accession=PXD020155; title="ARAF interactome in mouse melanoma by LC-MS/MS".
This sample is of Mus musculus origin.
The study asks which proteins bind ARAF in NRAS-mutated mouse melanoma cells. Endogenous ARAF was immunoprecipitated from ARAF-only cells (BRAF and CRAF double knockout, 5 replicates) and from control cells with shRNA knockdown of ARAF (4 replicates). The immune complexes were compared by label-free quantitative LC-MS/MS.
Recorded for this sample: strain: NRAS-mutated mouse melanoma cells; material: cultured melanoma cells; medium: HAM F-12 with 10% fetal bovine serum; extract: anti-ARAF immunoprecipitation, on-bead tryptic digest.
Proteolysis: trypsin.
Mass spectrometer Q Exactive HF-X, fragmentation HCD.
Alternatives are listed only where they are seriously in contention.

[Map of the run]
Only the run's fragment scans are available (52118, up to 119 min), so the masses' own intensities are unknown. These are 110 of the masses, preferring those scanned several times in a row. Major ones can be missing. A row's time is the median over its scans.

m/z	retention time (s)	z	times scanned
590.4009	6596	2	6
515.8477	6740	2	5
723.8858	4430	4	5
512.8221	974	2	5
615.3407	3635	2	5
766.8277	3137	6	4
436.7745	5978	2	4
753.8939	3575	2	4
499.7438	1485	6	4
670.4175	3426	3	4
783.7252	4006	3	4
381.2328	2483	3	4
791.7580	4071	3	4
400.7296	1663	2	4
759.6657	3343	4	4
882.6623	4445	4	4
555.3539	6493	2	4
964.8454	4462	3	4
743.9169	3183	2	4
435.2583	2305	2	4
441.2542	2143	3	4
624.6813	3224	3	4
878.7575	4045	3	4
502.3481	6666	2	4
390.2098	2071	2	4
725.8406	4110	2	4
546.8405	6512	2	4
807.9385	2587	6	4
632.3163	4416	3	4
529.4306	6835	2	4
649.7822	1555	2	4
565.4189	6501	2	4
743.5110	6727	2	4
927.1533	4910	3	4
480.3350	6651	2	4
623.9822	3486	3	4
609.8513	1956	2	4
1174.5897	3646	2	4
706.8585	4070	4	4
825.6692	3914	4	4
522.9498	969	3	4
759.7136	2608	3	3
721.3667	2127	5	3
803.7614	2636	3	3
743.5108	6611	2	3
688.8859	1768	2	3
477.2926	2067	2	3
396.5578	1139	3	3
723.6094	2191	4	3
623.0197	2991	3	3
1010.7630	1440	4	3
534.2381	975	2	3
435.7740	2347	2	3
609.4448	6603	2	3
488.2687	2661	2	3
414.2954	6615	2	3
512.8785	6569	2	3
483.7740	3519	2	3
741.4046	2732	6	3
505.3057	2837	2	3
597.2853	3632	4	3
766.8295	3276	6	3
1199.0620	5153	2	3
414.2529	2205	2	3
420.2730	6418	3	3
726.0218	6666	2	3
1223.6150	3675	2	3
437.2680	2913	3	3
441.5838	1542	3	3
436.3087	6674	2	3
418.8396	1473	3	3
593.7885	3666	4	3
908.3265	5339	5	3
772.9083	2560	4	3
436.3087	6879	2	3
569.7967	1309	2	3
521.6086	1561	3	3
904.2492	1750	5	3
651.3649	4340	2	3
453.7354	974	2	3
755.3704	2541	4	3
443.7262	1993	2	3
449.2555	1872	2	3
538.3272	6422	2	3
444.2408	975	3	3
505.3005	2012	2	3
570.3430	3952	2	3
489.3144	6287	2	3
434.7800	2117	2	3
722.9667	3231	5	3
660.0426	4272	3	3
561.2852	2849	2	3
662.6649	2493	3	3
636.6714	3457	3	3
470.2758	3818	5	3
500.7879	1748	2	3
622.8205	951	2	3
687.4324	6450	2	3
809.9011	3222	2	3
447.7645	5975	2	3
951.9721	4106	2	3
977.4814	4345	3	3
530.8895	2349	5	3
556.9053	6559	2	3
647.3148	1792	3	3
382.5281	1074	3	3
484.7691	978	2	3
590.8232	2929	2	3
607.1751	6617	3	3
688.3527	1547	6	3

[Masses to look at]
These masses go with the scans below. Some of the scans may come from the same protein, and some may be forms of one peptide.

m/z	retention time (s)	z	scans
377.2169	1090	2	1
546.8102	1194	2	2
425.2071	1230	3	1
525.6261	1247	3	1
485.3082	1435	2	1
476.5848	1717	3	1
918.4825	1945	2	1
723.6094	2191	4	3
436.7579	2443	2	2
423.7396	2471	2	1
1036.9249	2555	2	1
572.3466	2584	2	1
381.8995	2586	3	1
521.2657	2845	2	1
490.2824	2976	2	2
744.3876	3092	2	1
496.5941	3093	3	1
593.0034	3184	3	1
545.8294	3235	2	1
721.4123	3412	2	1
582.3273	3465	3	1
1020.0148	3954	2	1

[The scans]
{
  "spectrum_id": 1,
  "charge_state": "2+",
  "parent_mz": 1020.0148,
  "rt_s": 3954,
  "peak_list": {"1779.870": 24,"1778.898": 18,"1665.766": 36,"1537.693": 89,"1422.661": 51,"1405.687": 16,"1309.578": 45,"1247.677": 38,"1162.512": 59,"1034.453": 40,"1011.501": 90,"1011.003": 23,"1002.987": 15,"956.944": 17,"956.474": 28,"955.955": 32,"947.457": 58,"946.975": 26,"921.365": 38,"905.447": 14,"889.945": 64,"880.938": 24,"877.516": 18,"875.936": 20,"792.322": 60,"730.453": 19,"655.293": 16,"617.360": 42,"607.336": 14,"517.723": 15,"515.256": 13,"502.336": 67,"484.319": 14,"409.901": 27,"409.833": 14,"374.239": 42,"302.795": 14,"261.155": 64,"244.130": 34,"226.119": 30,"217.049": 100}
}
Likeliest peptide: [Acetyl]-SRNYNDELQFLDKINK
Confidence: 99%
From: RNA-splicing ligase RtcB homolog (Rtcb, Q99LF4)
Fragment annotation: 244.130 y2-NH3, 261.155 y2, 374.239 y3, 502.336 y4, 517.723 b8++, 617.360 y5, 655.293 b10++, 730.453 y6, 792.322 b6, 877.516 y7, 880.938 b14-H2O++, 889.945 b14++, 921.365 b7, 946.975 b15++, 1011.003 precursor-H2O++, 1011.501 precursor-NH3++, 1034.453 b8, 1162.512 b9, 1247.677 y10, 1309.578 b10, 1422.661 b11, 1537.693 b12, 1665.766 b13, 1778.898 b14

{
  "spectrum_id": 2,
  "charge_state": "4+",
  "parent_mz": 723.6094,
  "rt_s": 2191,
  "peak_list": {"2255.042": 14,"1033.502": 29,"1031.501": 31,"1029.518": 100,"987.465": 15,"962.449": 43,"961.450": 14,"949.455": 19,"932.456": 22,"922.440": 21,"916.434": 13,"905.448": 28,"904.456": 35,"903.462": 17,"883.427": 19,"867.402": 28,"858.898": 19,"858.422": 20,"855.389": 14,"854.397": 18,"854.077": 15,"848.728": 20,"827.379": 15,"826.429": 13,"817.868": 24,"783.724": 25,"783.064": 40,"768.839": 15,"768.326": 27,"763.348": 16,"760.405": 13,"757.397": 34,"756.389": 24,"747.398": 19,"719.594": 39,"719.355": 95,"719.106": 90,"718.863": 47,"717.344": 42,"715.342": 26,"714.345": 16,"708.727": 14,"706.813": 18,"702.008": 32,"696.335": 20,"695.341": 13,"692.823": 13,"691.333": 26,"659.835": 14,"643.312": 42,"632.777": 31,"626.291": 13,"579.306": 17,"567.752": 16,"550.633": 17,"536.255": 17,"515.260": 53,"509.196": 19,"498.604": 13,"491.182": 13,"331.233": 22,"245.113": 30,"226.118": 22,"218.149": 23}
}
Likeliest peptide: no peptide assigned

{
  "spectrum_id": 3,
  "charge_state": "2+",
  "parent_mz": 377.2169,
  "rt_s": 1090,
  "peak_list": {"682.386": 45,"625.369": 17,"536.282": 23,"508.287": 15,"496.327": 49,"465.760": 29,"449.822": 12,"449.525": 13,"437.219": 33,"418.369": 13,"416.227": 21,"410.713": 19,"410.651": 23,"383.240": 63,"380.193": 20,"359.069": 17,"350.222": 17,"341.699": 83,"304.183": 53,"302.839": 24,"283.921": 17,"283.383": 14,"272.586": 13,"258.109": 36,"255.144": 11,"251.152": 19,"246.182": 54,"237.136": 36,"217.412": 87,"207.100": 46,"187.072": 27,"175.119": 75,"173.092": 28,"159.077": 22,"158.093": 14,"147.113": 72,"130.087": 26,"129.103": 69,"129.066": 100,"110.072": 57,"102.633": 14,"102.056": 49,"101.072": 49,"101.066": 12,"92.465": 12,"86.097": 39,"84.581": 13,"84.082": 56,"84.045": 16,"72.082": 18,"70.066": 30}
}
Likeliest peptide: AGEIHVK
Confidence: 99%
From: Zinc finger CCCH domain-containing protein 11A (Zc3h11a, Q6NZF1)
Fragment annotation: 72.082 immonium V, 84.045 immonium E-H2O, 84.082 immonium K-NH3, 86.097 immonium L/I, 101.072 a2, 102.056 immonium E, 110.072 immonium H, 129.066 b2, 129.103 y1-H2O, 130.087 y1-NH3, 147.113 y1, 159.077 int GE-CO, 187.072 int GE, 237.136 int HV, 246.182 y2, 251.152 int IH, 258.109 b3, 304.183 y5-H2O++, 341.699 y6++, 350.222 int IHV, 380.193 int EIH, 383.240 y3, 496.327 y4, 625.369 y5, 682.386 y6

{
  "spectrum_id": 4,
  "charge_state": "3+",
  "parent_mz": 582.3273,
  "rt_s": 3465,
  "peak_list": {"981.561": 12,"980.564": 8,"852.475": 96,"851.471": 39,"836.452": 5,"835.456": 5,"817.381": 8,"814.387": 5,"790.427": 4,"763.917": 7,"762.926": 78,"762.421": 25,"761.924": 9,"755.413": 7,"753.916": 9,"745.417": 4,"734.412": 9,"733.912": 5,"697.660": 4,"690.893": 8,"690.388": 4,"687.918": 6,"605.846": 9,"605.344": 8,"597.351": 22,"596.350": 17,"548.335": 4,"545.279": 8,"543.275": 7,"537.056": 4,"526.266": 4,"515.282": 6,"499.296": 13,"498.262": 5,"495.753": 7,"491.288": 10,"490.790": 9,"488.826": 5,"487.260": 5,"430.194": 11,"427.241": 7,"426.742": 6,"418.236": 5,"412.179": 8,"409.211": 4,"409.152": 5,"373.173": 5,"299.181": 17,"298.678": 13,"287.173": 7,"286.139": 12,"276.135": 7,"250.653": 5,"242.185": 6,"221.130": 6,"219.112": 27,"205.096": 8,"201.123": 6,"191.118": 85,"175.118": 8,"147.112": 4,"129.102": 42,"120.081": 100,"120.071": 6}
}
Likeliest peptide: RAALSPARSTFTPLEK
Confidence: 55%
From: Zinc finger protein 831 (Zfp831, A2ADM8), if the peptide is right
Fragment annotation: 120.081 immonium F, 129.102 y1-H2O, 147.112 y1, 298.678 b6++, 299.181 b3, 418.236 y7++, 499.296 b5, 596.350 b6, 734.412 y6, 835.456 y7, 836.452 y7 isotope

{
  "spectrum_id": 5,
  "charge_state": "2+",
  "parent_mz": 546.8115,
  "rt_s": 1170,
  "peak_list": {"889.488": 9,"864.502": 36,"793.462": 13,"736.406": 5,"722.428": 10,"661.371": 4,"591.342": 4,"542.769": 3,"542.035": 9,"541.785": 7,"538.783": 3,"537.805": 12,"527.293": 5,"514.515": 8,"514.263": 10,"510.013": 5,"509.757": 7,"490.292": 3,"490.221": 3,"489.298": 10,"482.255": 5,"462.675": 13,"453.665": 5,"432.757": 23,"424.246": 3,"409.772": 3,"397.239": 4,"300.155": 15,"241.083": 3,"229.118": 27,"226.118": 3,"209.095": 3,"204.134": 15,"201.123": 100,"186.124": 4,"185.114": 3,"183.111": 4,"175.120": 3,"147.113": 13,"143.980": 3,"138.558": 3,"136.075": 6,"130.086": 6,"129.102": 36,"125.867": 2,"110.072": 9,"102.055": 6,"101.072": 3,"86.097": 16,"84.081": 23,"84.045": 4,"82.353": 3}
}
Likeliest peptide: DIAAYRAKGK
Confidence: 99%
From: High mobility group protein B1 (Hmgb1, P63158) (or a close relative)
Fragment annotation: 84.081 immonium K-NH3, 86.097 immonium L/I, 129.102 y1-H2O, 130.086 y1-NH3, 136.075 immonium Y, 147.113 y1, 186.124 y2-H2O, 201.123 a2, 204.134 y2, 229.118 b2, 300.155 b3, 397.239 y7++, 424.246 y8-NH3++, 432.757 y8++, 489.298 y9++, 537.805 precursor-H2O++, 722.428 y6, 793.462 y7, 864.502 y8, 889.488 b8

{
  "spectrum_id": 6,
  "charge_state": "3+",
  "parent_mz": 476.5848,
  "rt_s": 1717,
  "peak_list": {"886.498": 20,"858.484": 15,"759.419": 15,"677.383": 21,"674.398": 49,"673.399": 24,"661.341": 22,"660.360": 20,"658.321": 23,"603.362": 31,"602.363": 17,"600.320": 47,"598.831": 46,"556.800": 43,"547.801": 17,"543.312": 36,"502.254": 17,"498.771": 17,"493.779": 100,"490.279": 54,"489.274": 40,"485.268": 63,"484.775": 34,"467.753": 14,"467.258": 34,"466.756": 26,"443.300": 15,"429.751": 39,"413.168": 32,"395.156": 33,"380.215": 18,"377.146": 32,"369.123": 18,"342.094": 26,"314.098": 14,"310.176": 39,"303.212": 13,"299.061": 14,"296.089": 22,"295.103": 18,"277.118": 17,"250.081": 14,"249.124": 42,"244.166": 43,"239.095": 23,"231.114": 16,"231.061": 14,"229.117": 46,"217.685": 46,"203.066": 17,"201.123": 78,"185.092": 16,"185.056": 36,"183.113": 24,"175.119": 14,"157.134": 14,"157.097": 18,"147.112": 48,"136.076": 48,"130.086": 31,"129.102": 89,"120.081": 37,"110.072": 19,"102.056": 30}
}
Likeliest peptide: VESPETNIDKAPK
Confidence: 99%
From: Zinc finger CCCH domain-containing protein 11A (Zc3h11a, Q6NZF1)
Fragment annotation: 102.056 immonium E, 129.102 y1-H2O, 130.086 y1-NH3, 147.112 y1, 201.123 a2, 229.117 b2, 244.166 y2, 443.300 y4, 547.801 y10-H2O++, 556.800 y10++, 600.320 y11++, 886.498 y8

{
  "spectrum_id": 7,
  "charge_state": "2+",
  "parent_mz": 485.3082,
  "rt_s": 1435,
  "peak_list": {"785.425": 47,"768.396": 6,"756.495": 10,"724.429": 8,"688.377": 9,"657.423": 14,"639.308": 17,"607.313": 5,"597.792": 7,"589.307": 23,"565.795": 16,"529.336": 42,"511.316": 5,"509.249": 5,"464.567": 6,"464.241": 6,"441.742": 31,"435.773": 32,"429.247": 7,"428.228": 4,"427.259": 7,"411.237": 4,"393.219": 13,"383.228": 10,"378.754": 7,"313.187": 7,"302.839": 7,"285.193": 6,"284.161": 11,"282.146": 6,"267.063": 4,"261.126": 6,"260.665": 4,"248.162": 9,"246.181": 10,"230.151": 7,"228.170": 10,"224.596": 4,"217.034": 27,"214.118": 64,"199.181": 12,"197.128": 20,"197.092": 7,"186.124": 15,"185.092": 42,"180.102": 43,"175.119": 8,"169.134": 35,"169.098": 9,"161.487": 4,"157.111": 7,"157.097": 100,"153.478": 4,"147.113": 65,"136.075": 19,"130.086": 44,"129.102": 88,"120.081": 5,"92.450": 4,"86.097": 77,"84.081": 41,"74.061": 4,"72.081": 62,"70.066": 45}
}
Likeliest peptide: VNVKPSVVK
Confidence: 99%
From: Zinc finger CCCH domain-containing protein 11A (Zc3h11a, Q6NZF1)
Fragment annotation: 70.066 immonium P, 72.081 immonium V, 84.081 immonium K-NH3, 129.102 y1-H2O, 130.086 y1-NH3, 147.113 y1, 186.124 a2, 197.092 b2-NH3, 214.118 b2, 228.170 y2-H2O, 246.181 y2, 260.665 b5-H2O++, 284.161 int PSV, 285.193 a3, 313.187 b3, 378.754 y7++, 383.228 int PSVV, 427.259 y8-NH3++, 435.773 y8++, 529.336 y5, 657.423 y6, 724.429 b7, 756.495 y7

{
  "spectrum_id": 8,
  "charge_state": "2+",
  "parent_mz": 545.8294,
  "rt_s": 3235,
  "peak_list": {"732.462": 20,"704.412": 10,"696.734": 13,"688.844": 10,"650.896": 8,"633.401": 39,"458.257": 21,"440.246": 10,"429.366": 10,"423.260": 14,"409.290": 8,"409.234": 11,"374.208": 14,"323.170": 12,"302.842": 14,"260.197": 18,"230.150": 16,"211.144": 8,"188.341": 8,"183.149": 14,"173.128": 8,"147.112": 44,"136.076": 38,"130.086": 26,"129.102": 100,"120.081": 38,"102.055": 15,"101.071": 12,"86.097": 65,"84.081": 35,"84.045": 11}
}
Likeliest peptide: [Acetyl]-STKVPIYLK
Confidence: 90%
From: Cdc42 effector protein 2 (Cdc42ep2, Q8JZX9)
Fragment annotation: 84.081 immonium K-NH3, 86.097 immonium L/I, 102.055 a1, 129.102 y1-H2O, 130.086 y1-NH3, 136.076 immonium Y, 147.112 y1, 183.149 int PI-CO, 211.144 int PI, 230.150 int TK, 260.197 y2, 374.208 int PIY, 423.260 y3, 440.246 b4-H2O, 458.257 b4, 633.401 y5, 732.462 y6

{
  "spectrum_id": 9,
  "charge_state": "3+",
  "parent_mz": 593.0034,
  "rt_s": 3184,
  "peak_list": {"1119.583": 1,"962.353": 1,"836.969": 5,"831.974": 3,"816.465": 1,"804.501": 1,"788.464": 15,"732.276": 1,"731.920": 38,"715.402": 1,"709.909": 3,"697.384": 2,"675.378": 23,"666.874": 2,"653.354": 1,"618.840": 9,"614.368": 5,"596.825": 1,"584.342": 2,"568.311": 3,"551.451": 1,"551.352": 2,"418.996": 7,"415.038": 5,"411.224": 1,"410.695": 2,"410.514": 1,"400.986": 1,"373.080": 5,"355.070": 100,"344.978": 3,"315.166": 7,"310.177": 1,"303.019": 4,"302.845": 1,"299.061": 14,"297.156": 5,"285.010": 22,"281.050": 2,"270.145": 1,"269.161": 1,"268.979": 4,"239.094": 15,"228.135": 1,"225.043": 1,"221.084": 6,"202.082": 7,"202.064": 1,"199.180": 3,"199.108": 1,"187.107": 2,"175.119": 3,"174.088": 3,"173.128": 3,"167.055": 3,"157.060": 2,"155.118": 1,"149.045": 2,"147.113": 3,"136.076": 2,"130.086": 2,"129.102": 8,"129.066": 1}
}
Likeliest peptide: NSIILTYRTTPGTLAR
Confidence: 99%
From: Cleavage and polyadenylation specificity factor subunit 2 (Cpsf2, O35218)
Fragment annotation: 136.076 immonium Y, 174.088 a2, 175.119 y1, 202.082 b2, 297.156 b3-H2O, 315.166 b3, 411.224 b4-NH3, 568.311 y10++, 614.368 y6, 618.840 y11++, 666.874 y12-NH3++, 675.378 y12++, 715.402 y7, 731.920 y13++, 788.464 y14++, 816.465 y8, 831.974 y15++

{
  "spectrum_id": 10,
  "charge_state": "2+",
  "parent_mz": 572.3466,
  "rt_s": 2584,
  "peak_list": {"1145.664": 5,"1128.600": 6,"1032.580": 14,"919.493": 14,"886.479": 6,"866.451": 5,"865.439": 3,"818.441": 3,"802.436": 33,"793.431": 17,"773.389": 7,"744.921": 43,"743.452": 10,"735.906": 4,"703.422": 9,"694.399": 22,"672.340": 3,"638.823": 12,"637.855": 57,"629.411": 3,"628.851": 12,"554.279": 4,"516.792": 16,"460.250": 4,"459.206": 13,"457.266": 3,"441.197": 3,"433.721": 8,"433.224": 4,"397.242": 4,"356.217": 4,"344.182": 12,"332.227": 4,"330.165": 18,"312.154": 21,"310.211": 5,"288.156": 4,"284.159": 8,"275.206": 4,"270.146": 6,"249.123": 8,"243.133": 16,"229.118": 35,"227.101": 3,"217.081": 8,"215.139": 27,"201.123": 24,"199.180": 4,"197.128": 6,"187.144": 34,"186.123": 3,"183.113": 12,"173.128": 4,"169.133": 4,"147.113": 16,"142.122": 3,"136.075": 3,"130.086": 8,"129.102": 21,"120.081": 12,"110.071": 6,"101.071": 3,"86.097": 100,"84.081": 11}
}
Likeliest peptide: SSLINGLVGRK
Confidence: 85%
From: Guanine nucleotide-binding protein-like 1 (Gnl1, P36916)
Fragment annotation: 84.081 immonium K-NH3, 86.097 immonium L/I, 129.102 y1-H2O, 130.086 y1-NH3, 147.113 y1, 270.146 b3-H2O, 288.156 b3, 629.411 y6, 743.452 y7
Likely also present: IDTIEIITDRQSGKK (3+), giving 229.118 b2, 275.206 y2, 330.165 b3, 332.227 y3, 703.422 y6, 919.493 y8, 1032.580 y9, 1145.664 y10

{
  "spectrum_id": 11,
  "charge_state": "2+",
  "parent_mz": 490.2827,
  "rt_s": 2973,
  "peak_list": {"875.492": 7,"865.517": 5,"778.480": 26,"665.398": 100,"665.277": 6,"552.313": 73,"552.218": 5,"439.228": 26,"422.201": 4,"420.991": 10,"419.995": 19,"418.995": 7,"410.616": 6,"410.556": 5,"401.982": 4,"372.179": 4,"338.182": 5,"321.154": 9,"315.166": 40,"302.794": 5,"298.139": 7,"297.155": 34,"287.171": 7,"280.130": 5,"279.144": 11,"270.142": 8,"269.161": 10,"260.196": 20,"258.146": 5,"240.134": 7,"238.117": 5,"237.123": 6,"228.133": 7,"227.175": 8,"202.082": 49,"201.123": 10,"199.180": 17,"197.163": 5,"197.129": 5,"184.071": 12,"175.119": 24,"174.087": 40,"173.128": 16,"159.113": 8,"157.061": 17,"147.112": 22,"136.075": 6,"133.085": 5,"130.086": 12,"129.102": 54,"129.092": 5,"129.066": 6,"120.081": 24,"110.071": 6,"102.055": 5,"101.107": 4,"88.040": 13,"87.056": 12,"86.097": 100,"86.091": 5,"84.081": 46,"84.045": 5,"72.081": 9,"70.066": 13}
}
Relative to scan 9, the neutral mass is about 797.44 Da lighter. The peaks in common include that scan's b2, b3 and y1.
Likeliest peptide: NSIILTYR
Confidence: 99%
From: Cleavage and polyadenylation specificity factor subunit 2 (Cpsf2, O35218)
Fragment annotation: 86.097 immonium L/I, 87.056 a1, 136.075 immonium Y, 173.128 int SI-CO, 174.087 a2, 175.119 y1, 184.071 b2-H2O, 199.180 int II-CO, 201.123 int SI, 202.082 b2, 227.175 int II, 287.171 a3, 297.155 b3-H2O, 298.139 b3-NH3, 315.166 b3, 321.154 y2-NH3, 338.182 y2, 422.201 y3-NH3, 439.228 y3, 552.313 y4, 665.398 y5, 778.480 y6, 865.517 y7

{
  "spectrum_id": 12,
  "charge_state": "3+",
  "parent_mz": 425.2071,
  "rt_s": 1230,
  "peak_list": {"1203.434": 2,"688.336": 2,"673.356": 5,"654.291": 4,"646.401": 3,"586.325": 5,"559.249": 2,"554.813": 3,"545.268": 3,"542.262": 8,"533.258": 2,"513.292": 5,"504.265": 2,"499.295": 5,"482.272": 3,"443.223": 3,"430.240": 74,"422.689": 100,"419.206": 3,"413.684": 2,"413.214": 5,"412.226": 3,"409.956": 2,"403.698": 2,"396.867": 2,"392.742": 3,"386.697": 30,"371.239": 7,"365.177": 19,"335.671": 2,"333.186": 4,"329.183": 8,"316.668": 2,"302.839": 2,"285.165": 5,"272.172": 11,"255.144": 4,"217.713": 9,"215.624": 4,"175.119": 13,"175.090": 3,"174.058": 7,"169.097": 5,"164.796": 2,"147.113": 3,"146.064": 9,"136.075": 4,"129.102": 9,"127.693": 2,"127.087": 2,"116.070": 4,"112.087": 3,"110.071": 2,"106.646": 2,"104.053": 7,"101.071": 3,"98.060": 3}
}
Likeliest peptide: [Acetyl]-MQRRDDPASR
Confidence: 99%
From: KH domain-containing, RNA-binding, signal transduction-associated protein 1 (Khdrbs1, Q60749)
Fragment annotation: 101.071 immonium Q, 104.053 immonium M, 112.087 immonium R-NH3, 146.064 a1, 169.097 int PA, 174.058 b1, 175.119 y1, 215.624 y4++, 285.165 int QR, 333.186 y3, 365.177 b5++, 412.226 y4-H2O, 413.214 y4-NH3, 413.684 b6-H2O++, 419.206 precursor-H2O+++, 422.689 b6++, 430.240 y4, 542.262 y9-NH3++, 545.268 y5

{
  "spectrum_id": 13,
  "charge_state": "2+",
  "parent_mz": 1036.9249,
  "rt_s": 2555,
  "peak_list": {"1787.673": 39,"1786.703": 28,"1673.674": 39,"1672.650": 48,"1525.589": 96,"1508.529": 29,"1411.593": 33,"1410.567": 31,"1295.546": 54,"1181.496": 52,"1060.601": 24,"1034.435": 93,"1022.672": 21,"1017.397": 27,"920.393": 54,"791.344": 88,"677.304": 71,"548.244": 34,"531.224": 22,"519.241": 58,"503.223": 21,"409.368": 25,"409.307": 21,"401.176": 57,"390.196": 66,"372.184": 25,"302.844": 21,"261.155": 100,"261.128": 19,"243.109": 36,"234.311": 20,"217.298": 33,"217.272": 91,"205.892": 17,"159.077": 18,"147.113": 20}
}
Likeliest peptide: SAQNFDDNFNENGTEEGGK
Confidence: 99%
From: DnaJ homolog subfamily C member 21 (Dnajc21, E9Q8D0)
Fragment annotation: 147.113 y1, 159.077 b2, 243.109 int QN, 261.155 y3, 372.184 y4-H2O, 390.196 y4, 401.176 b4, 519.241 y5, 531.224 b5-NH3, 548.244 b5, 677.304 y7, 791.344 y8, 920.393 y9, 1017.397 y10-NH3, 1034.435 y10, 1181.496 y11, 1295.546 y12, 1410.567 y13, 1525.589 y14, 1672.650 y15, 1786.703 y16

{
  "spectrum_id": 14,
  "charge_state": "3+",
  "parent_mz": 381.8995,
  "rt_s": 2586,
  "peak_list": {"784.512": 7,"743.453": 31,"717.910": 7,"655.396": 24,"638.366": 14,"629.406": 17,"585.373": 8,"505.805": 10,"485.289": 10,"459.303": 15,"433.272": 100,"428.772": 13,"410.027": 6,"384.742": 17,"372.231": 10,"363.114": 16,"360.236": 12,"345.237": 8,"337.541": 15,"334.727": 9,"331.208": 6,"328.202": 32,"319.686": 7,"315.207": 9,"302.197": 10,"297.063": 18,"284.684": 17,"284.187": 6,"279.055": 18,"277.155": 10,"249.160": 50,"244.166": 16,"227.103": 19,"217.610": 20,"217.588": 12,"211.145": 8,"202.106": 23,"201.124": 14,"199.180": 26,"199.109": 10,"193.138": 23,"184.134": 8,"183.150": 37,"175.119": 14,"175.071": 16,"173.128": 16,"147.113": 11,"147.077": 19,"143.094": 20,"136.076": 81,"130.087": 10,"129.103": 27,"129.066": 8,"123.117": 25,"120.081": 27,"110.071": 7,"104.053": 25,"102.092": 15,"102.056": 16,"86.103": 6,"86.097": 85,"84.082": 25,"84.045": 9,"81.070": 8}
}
Same neutral mass as scan 10, at another charge and at about the same time. Shared peaks include that scan's y1, y6 and y7.
Likeliest peptide: SSLINGLVGRK
Confidence: 99%
From: Guanine nucleotide-binding protein-like 1 (Gnl1, P36916)
Fragment annotation: 84.082 immonium K-NH3, 86.097 immonium L/I, 129.103 y1-H2O, 130.087 y1-NH3, 147.077 a2, 147.113 y1, 175.071 b2, 315.207 y6++, 360.236 y3, 372.231 y7++, 428.772 y8++, 459.303 y4, 629.406 y6, 743.453 y7

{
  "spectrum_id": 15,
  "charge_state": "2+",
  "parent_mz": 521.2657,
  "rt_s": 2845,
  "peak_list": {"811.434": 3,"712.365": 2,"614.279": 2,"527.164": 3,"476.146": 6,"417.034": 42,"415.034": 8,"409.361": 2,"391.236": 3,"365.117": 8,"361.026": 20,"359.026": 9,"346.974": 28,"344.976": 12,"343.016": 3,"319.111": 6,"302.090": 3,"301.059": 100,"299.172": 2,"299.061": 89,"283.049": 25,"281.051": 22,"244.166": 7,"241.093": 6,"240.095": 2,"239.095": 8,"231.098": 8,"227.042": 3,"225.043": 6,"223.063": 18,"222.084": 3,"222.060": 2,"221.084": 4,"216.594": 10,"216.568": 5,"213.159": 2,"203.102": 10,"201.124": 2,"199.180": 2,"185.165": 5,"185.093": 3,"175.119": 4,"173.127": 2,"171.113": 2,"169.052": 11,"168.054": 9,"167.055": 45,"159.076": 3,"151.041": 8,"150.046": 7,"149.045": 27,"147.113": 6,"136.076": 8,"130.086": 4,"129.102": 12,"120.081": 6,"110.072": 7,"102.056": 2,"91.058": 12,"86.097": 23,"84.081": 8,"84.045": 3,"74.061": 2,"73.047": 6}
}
Likeliest peptide: TEVTGYFPK
Confidence: 90%
From: Lysosomal alpha-glucosidase (Gaa, P70699)
Fragment annotation: 74.061 a1, 84.045 immonium E-H2O, 84.081 immonium K-NH3, 102.056 immonium E, 120.081 immonium F, 129.102 y1-H2O, 130.086 y1-NH3, 136.076 immonium Y, 147.113 y1, 203.102 a2, 231.098 b2, 244.166 y2, 391.236 y3, 712.365 y6, 811.434 y7

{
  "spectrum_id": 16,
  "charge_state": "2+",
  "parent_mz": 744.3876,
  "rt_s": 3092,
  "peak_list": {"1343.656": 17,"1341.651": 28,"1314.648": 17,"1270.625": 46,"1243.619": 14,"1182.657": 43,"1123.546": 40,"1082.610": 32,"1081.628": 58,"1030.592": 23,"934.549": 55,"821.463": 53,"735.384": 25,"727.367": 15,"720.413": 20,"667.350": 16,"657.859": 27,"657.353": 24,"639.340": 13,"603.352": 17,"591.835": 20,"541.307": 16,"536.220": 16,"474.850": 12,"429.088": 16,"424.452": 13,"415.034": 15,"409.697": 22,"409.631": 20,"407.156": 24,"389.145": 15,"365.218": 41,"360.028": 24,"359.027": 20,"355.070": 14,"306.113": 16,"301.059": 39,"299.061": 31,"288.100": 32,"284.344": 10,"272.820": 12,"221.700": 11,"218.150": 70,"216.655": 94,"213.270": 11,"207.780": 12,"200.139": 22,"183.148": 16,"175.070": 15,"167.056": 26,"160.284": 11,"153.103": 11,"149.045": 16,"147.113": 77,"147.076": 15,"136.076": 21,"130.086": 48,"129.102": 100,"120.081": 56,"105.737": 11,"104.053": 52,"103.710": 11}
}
Likeliest peptide: SSMTFLTRQAFAK
Confidence: 99%
From: RNA-splicing ligase RtcB homolog (Rtcb, Q99LF4)
Fragment annotation: 104.053 immonium M, 120.081 immonium F, 129.102 y1-H2O, 130.086 y1-NH3, 147.076 a2, 147.113 y1, 175.070 b2, 200.139 y2-H2O, 218.150 y2, 288.100 b3-H2O, 306.113 b3, 365.218 y3, 389.145 b4-H2O, 407.156 b4, 536.220 b5-H2O, 541.307 y9++, 591.835 y10++, 657.353 y11++, 657.859 y11++ isotope, 720.413 y6, 735.384 precursor-H2O++, 821.463 y7, 934.549 y8, 1081.628 y9, 1123.546 b10, 1182.657 y10, 1270.625 b11, 1341.651 b12

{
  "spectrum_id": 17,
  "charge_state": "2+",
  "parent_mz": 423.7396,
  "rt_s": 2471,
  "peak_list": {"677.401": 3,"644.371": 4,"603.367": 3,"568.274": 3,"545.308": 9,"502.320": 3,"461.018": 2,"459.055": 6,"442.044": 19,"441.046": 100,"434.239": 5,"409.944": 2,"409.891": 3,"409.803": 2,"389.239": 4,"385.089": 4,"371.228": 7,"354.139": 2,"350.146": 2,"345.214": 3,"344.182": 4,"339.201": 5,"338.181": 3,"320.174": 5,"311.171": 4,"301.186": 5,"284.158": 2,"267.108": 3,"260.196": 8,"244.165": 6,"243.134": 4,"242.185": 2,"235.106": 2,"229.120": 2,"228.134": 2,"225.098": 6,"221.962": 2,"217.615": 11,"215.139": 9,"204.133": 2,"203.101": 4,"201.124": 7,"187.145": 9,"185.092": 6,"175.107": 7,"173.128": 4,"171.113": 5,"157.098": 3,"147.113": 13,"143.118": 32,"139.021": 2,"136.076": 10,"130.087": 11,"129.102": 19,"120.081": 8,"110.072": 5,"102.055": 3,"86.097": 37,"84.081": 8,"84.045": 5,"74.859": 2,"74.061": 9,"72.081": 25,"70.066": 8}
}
Likeliest peptide: TTVPFGPK
Confidence: 98%
From: Aurora kinase A (Aurka, P97477)
Fragment annotation: 70.066 immonium P, 72.081 immonium V, 74.061 a1, 84.081 immonium K-NH3, 120.081 immonium F, 129.102 y1-H2O, 130.087 y1-NH3, 147.113 y1, 175.107 a2, 185.092 b2-H2O, 203.101 b2, 244.165 y2, 284.158 b3-H2O, 301.186 y3, 545.308 y5, 644.371 y6

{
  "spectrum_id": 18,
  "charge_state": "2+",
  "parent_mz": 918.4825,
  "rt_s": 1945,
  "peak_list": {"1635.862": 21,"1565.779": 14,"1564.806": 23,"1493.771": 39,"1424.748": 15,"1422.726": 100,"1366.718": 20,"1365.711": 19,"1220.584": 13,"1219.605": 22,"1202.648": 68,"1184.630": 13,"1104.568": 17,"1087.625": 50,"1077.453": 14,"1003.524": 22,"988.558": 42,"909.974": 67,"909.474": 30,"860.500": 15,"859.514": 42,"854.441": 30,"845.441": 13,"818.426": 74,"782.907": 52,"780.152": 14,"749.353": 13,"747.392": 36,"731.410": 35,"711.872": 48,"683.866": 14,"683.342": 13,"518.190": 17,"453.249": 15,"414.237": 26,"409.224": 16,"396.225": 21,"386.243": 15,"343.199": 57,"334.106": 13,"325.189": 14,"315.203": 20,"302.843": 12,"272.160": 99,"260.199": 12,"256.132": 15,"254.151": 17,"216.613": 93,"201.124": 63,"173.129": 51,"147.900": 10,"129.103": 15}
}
Likeliest peptide: SLAAAGYDVEKNNSRIK
Confidence: 99%
From: Histone H1.1 (H1-1, P43275)
Fragment annotation: 129.103 y1-H2O, 173.129 a2, 201.124 b2, 254.151 b3-H2O, 260.199 y2, 272.160 b3, 315.203 a4, 325.189 b4-H2O, 343.199 b4, 386.243 a5, 396.225 b5-H2O, 414.237 b5, 453.249 b6-H2O, 711.872 y12++, 731.410 y6, 747.392 y13++, 749.353 b8, 782.907 y14++, 818.426 y15++, 845.441 b16++, 859.514 y7, 909.474 precursor-H2O++, 909.974 precursor-NH3++, 988.558 y8, 1087.625 y9, 1184.630 y10-H2O, 1202.648 y10, 1219.605 b12, 1365.711 y11, 1366.718 y11 isotope, 1422.726 y12, 1493.771 y13, 1564.806 y14, 1635.862 y15

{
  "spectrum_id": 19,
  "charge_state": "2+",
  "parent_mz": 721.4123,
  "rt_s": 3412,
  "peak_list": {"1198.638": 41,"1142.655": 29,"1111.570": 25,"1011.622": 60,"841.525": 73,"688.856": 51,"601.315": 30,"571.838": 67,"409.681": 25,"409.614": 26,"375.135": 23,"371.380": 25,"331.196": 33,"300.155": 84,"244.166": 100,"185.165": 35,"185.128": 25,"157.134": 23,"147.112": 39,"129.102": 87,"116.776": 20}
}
Likeliest peptide: LADMGIAIRVASPK
Confidence: 99%
From: RNA-splicing ligase RtcB homolog (Rtcb, Q99LF4)
Fragment annotation: 129.102 y1-H2O, 147.112 y1, 157.134 a2, 185.128 b2, 244.166 y2, 300.155 b3, 331.196 y3, 375.135 int ADMG, 571.838 y11++, 841.525 y8, 1011.622 y10, 1142.655 y11

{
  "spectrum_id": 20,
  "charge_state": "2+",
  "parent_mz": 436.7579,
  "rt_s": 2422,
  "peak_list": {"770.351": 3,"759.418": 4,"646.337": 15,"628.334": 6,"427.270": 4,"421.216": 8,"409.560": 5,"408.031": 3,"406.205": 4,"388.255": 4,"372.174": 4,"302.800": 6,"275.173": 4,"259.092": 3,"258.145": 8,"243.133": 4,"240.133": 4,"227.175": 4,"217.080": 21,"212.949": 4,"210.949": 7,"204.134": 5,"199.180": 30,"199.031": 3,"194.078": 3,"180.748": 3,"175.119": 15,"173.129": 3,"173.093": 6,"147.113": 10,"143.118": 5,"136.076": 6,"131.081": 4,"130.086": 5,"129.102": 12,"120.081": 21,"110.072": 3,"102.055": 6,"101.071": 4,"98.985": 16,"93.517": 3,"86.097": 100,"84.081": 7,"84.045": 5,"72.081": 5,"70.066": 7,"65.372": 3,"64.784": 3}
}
Likeliest peptide: ILEELQK
Confidence: 90%
From: Ankyrin repeat domain-containing protein 17 (Ankrd17, Q99NH0) (or a close relative)
Fragment annotation: 84.045 immonium E-H2O, 84.081 immonium K-NH3, 86.097 immonium L/I, 101.071 immonium Q, 102.055 immonium E, 129.102 y1-H2O, 130.086 y1-NH3, 147.113 y1, 199.180 a2, 227.175 b2, 243.133 int LE, 258.145 y2-NH3, 259.092 int EE, 275.173 y2, 372.174 int LEE, 388.255 y3, 628.334 y5-H2O, 646.337 y5, 759.418 y6

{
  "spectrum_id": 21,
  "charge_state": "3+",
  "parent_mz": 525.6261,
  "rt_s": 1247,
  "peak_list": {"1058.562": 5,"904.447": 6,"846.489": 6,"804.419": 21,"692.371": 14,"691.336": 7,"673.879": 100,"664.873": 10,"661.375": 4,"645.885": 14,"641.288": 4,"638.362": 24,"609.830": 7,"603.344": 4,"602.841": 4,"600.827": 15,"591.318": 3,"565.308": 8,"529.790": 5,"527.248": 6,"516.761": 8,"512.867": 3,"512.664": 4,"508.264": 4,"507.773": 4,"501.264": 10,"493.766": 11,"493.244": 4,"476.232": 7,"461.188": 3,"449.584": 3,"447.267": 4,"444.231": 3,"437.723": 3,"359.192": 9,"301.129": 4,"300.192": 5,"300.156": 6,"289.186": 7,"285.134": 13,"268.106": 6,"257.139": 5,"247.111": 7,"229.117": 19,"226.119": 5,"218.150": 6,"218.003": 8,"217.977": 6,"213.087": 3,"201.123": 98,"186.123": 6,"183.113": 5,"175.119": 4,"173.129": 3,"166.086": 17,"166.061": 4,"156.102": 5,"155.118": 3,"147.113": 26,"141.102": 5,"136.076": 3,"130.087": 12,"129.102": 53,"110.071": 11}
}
Against scan 5, the neutral mass is about 482.25 Da heavier. Recurring here: that scan's b2, b3 and y1. Moved by the same mass, divided by the ion's charge: that scan's y7++ to 638.362 (y12++ here), y8++ to 673.879 (y13++ here).
Likeliest peptide: DIAAYRAKGKPDAAK
Confidence: 99%
From: High mobility group protein B1 (Hmgb1, P63158)
Fragment annotation: 129.102 y1-H2O, 130.087 y1-NH3, 136.076 immonium Y, 147.113 y1, 186.123 int KG, 201.123 a2, 213.087 int PD, 218.150 y2, 229.117 b2, 289.186 y3, 300.156 b3, 501.264 y5, 602.841 y11++, 603.344 y11++ isotope, 638.362 y12++, 664.873 y13-H2O++, 673.879 y13++

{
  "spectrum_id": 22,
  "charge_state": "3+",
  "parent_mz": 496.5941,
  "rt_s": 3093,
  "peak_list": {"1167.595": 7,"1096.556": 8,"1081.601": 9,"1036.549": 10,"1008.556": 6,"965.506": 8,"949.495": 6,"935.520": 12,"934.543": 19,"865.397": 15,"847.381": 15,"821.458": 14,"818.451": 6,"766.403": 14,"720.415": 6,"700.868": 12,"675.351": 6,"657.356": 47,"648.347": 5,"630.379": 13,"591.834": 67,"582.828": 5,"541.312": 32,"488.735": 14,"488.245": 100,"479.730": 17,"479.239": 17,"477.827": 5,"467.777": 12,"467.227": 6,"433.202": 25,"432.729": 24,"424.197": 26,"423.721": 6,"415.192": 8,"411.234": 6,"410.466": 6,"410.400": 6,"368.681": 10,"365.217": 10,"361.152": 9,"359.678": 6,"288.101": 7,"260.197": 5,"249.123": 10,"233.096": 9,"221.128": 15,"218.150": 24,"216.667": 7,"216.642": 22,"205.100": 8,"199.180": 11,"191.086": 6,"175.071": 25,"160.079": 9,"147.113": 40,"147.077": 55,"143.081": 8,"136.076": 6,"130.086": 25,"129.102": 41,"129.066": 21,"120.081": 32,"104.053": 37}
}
The same neutral mass as scan 16, in a different charge state and at about the same time. Recurring here: that scan's y2, y3, y6, y7, y8, y9++, y10++ and y11++.
Likeliest peptide: SSMTFLTRQAFAK
Confidence: 99%
From: RNA-splicing ligase RtcB homolog (Rtcb, Q99LF4)
Fragment annotation: 104.053 immonium M, 120.081 immonium F, 129.102 y1-H2O, 130.086 y1-NH3, 147.077 a2, 147.113 y1, 175.071 b2, 205.100 int MT-CO, 218.150 y2, 221.128 int TF-CO, 233.096 int MT, 249.123 int TF, 288.101 b3-H2O, 365.217 y3, 411.234 y7++, 467.777 y8++, 541.312 y9++, 582.828 y10-H2O++, 591.834 y10++, 648.347 y11-H2O++, 657.356 y11++, 700.868 y12++, 720.415 y6, 821.458 y7, 934.543 y8, 1081.601 y9

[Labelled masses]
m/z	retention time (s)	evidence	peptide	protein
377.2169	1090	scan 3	AGEIHVK	Zc3h11a
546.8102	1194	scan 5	DIAAYRAKGK	Hmgb1 (or a close relative)
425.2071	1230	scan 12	[Acetyl]-MQRRDDPASR	Khdrbs1
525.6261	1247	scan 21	DIAAYRAKGKPDAAK	Hmgb1
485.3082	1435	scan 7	VNVKPSVVK	Zc3h11a
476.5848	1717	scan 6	VESPETNIDKAPK	Zc3h11a
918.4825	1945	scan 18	SLAAAGYDVEKNNSRIK	H1-1
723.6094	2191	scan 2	unassigned	-
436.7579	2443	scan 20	ILEELQK	Ankrd17 (or a close relative)
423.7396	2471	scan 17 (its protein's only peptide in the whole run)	TTVPFGPK	Aurka (rests on one peptide)
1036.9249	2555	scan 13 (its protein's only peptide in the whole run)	SAQNFDDNFNENGTEEGGK	Dnajc21 (rests on one peptide)
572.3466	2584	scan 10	SSLINGLVGRK	Gnl1
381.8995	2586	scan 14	SSLINGLVGRK	Gnl1
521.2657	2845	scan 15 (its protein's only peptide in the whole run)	TEVTGYFPK	Gaa (rests on one peptide)
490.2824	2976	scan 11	NSIILTYR	Cpsf2
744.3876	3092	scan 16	SSMTFLTRQAFAK	Rtcb
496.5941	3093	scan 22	SSMTFLTRQAFAK	Rtcb
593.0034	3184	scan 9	NSIILTYRTTPGTLAR	Cpsf2
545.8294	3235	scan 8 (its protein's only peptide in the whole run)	[Acetyl]-STKVPIYLK	Cdc42ep2 (rests on one peptide)
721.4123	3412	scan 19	LADMGIAIRVASPK	Rtcb
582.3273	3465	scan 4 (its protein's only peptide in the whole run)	RAALSPARSTFTPLEK (uncertain)	Zfp831, if the peptide is right (rests on one peptide)
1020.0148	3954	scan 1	[Acetyl]-SRNYNDELQFLDKINK	Rtcb

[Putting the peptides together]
- Scans 1, 16, 19 and 22: 3 peptides of RNA-splicing ligase RtcB homolog (Rtcb, Q99LF4). These scans cover residues 2-17, 322-334 and 452-465 of its 505 residues.
- Scans 3, 6 and 7: 3 peptides of Zinc finger CCCH domain-containing protein 11A (Zc3h11a, Q6NZF1). These scans cover residues 310-322, 329-335 and 633-641 of its 792 residues.
- Scans 5 and 21: 2 peptides of High mobility group protein B1 (Hmgb1, P63158). These scans cover residues 158-172 of its 215 residues. 1 of the peptides could also come from a close relative.
- Scans 9 and 11: 2 peptides of Cleavage and polyadenylation specificity factor subunit 2 (Cpsf2, O35218). These scans cover residues 351-366 of its 782 residues.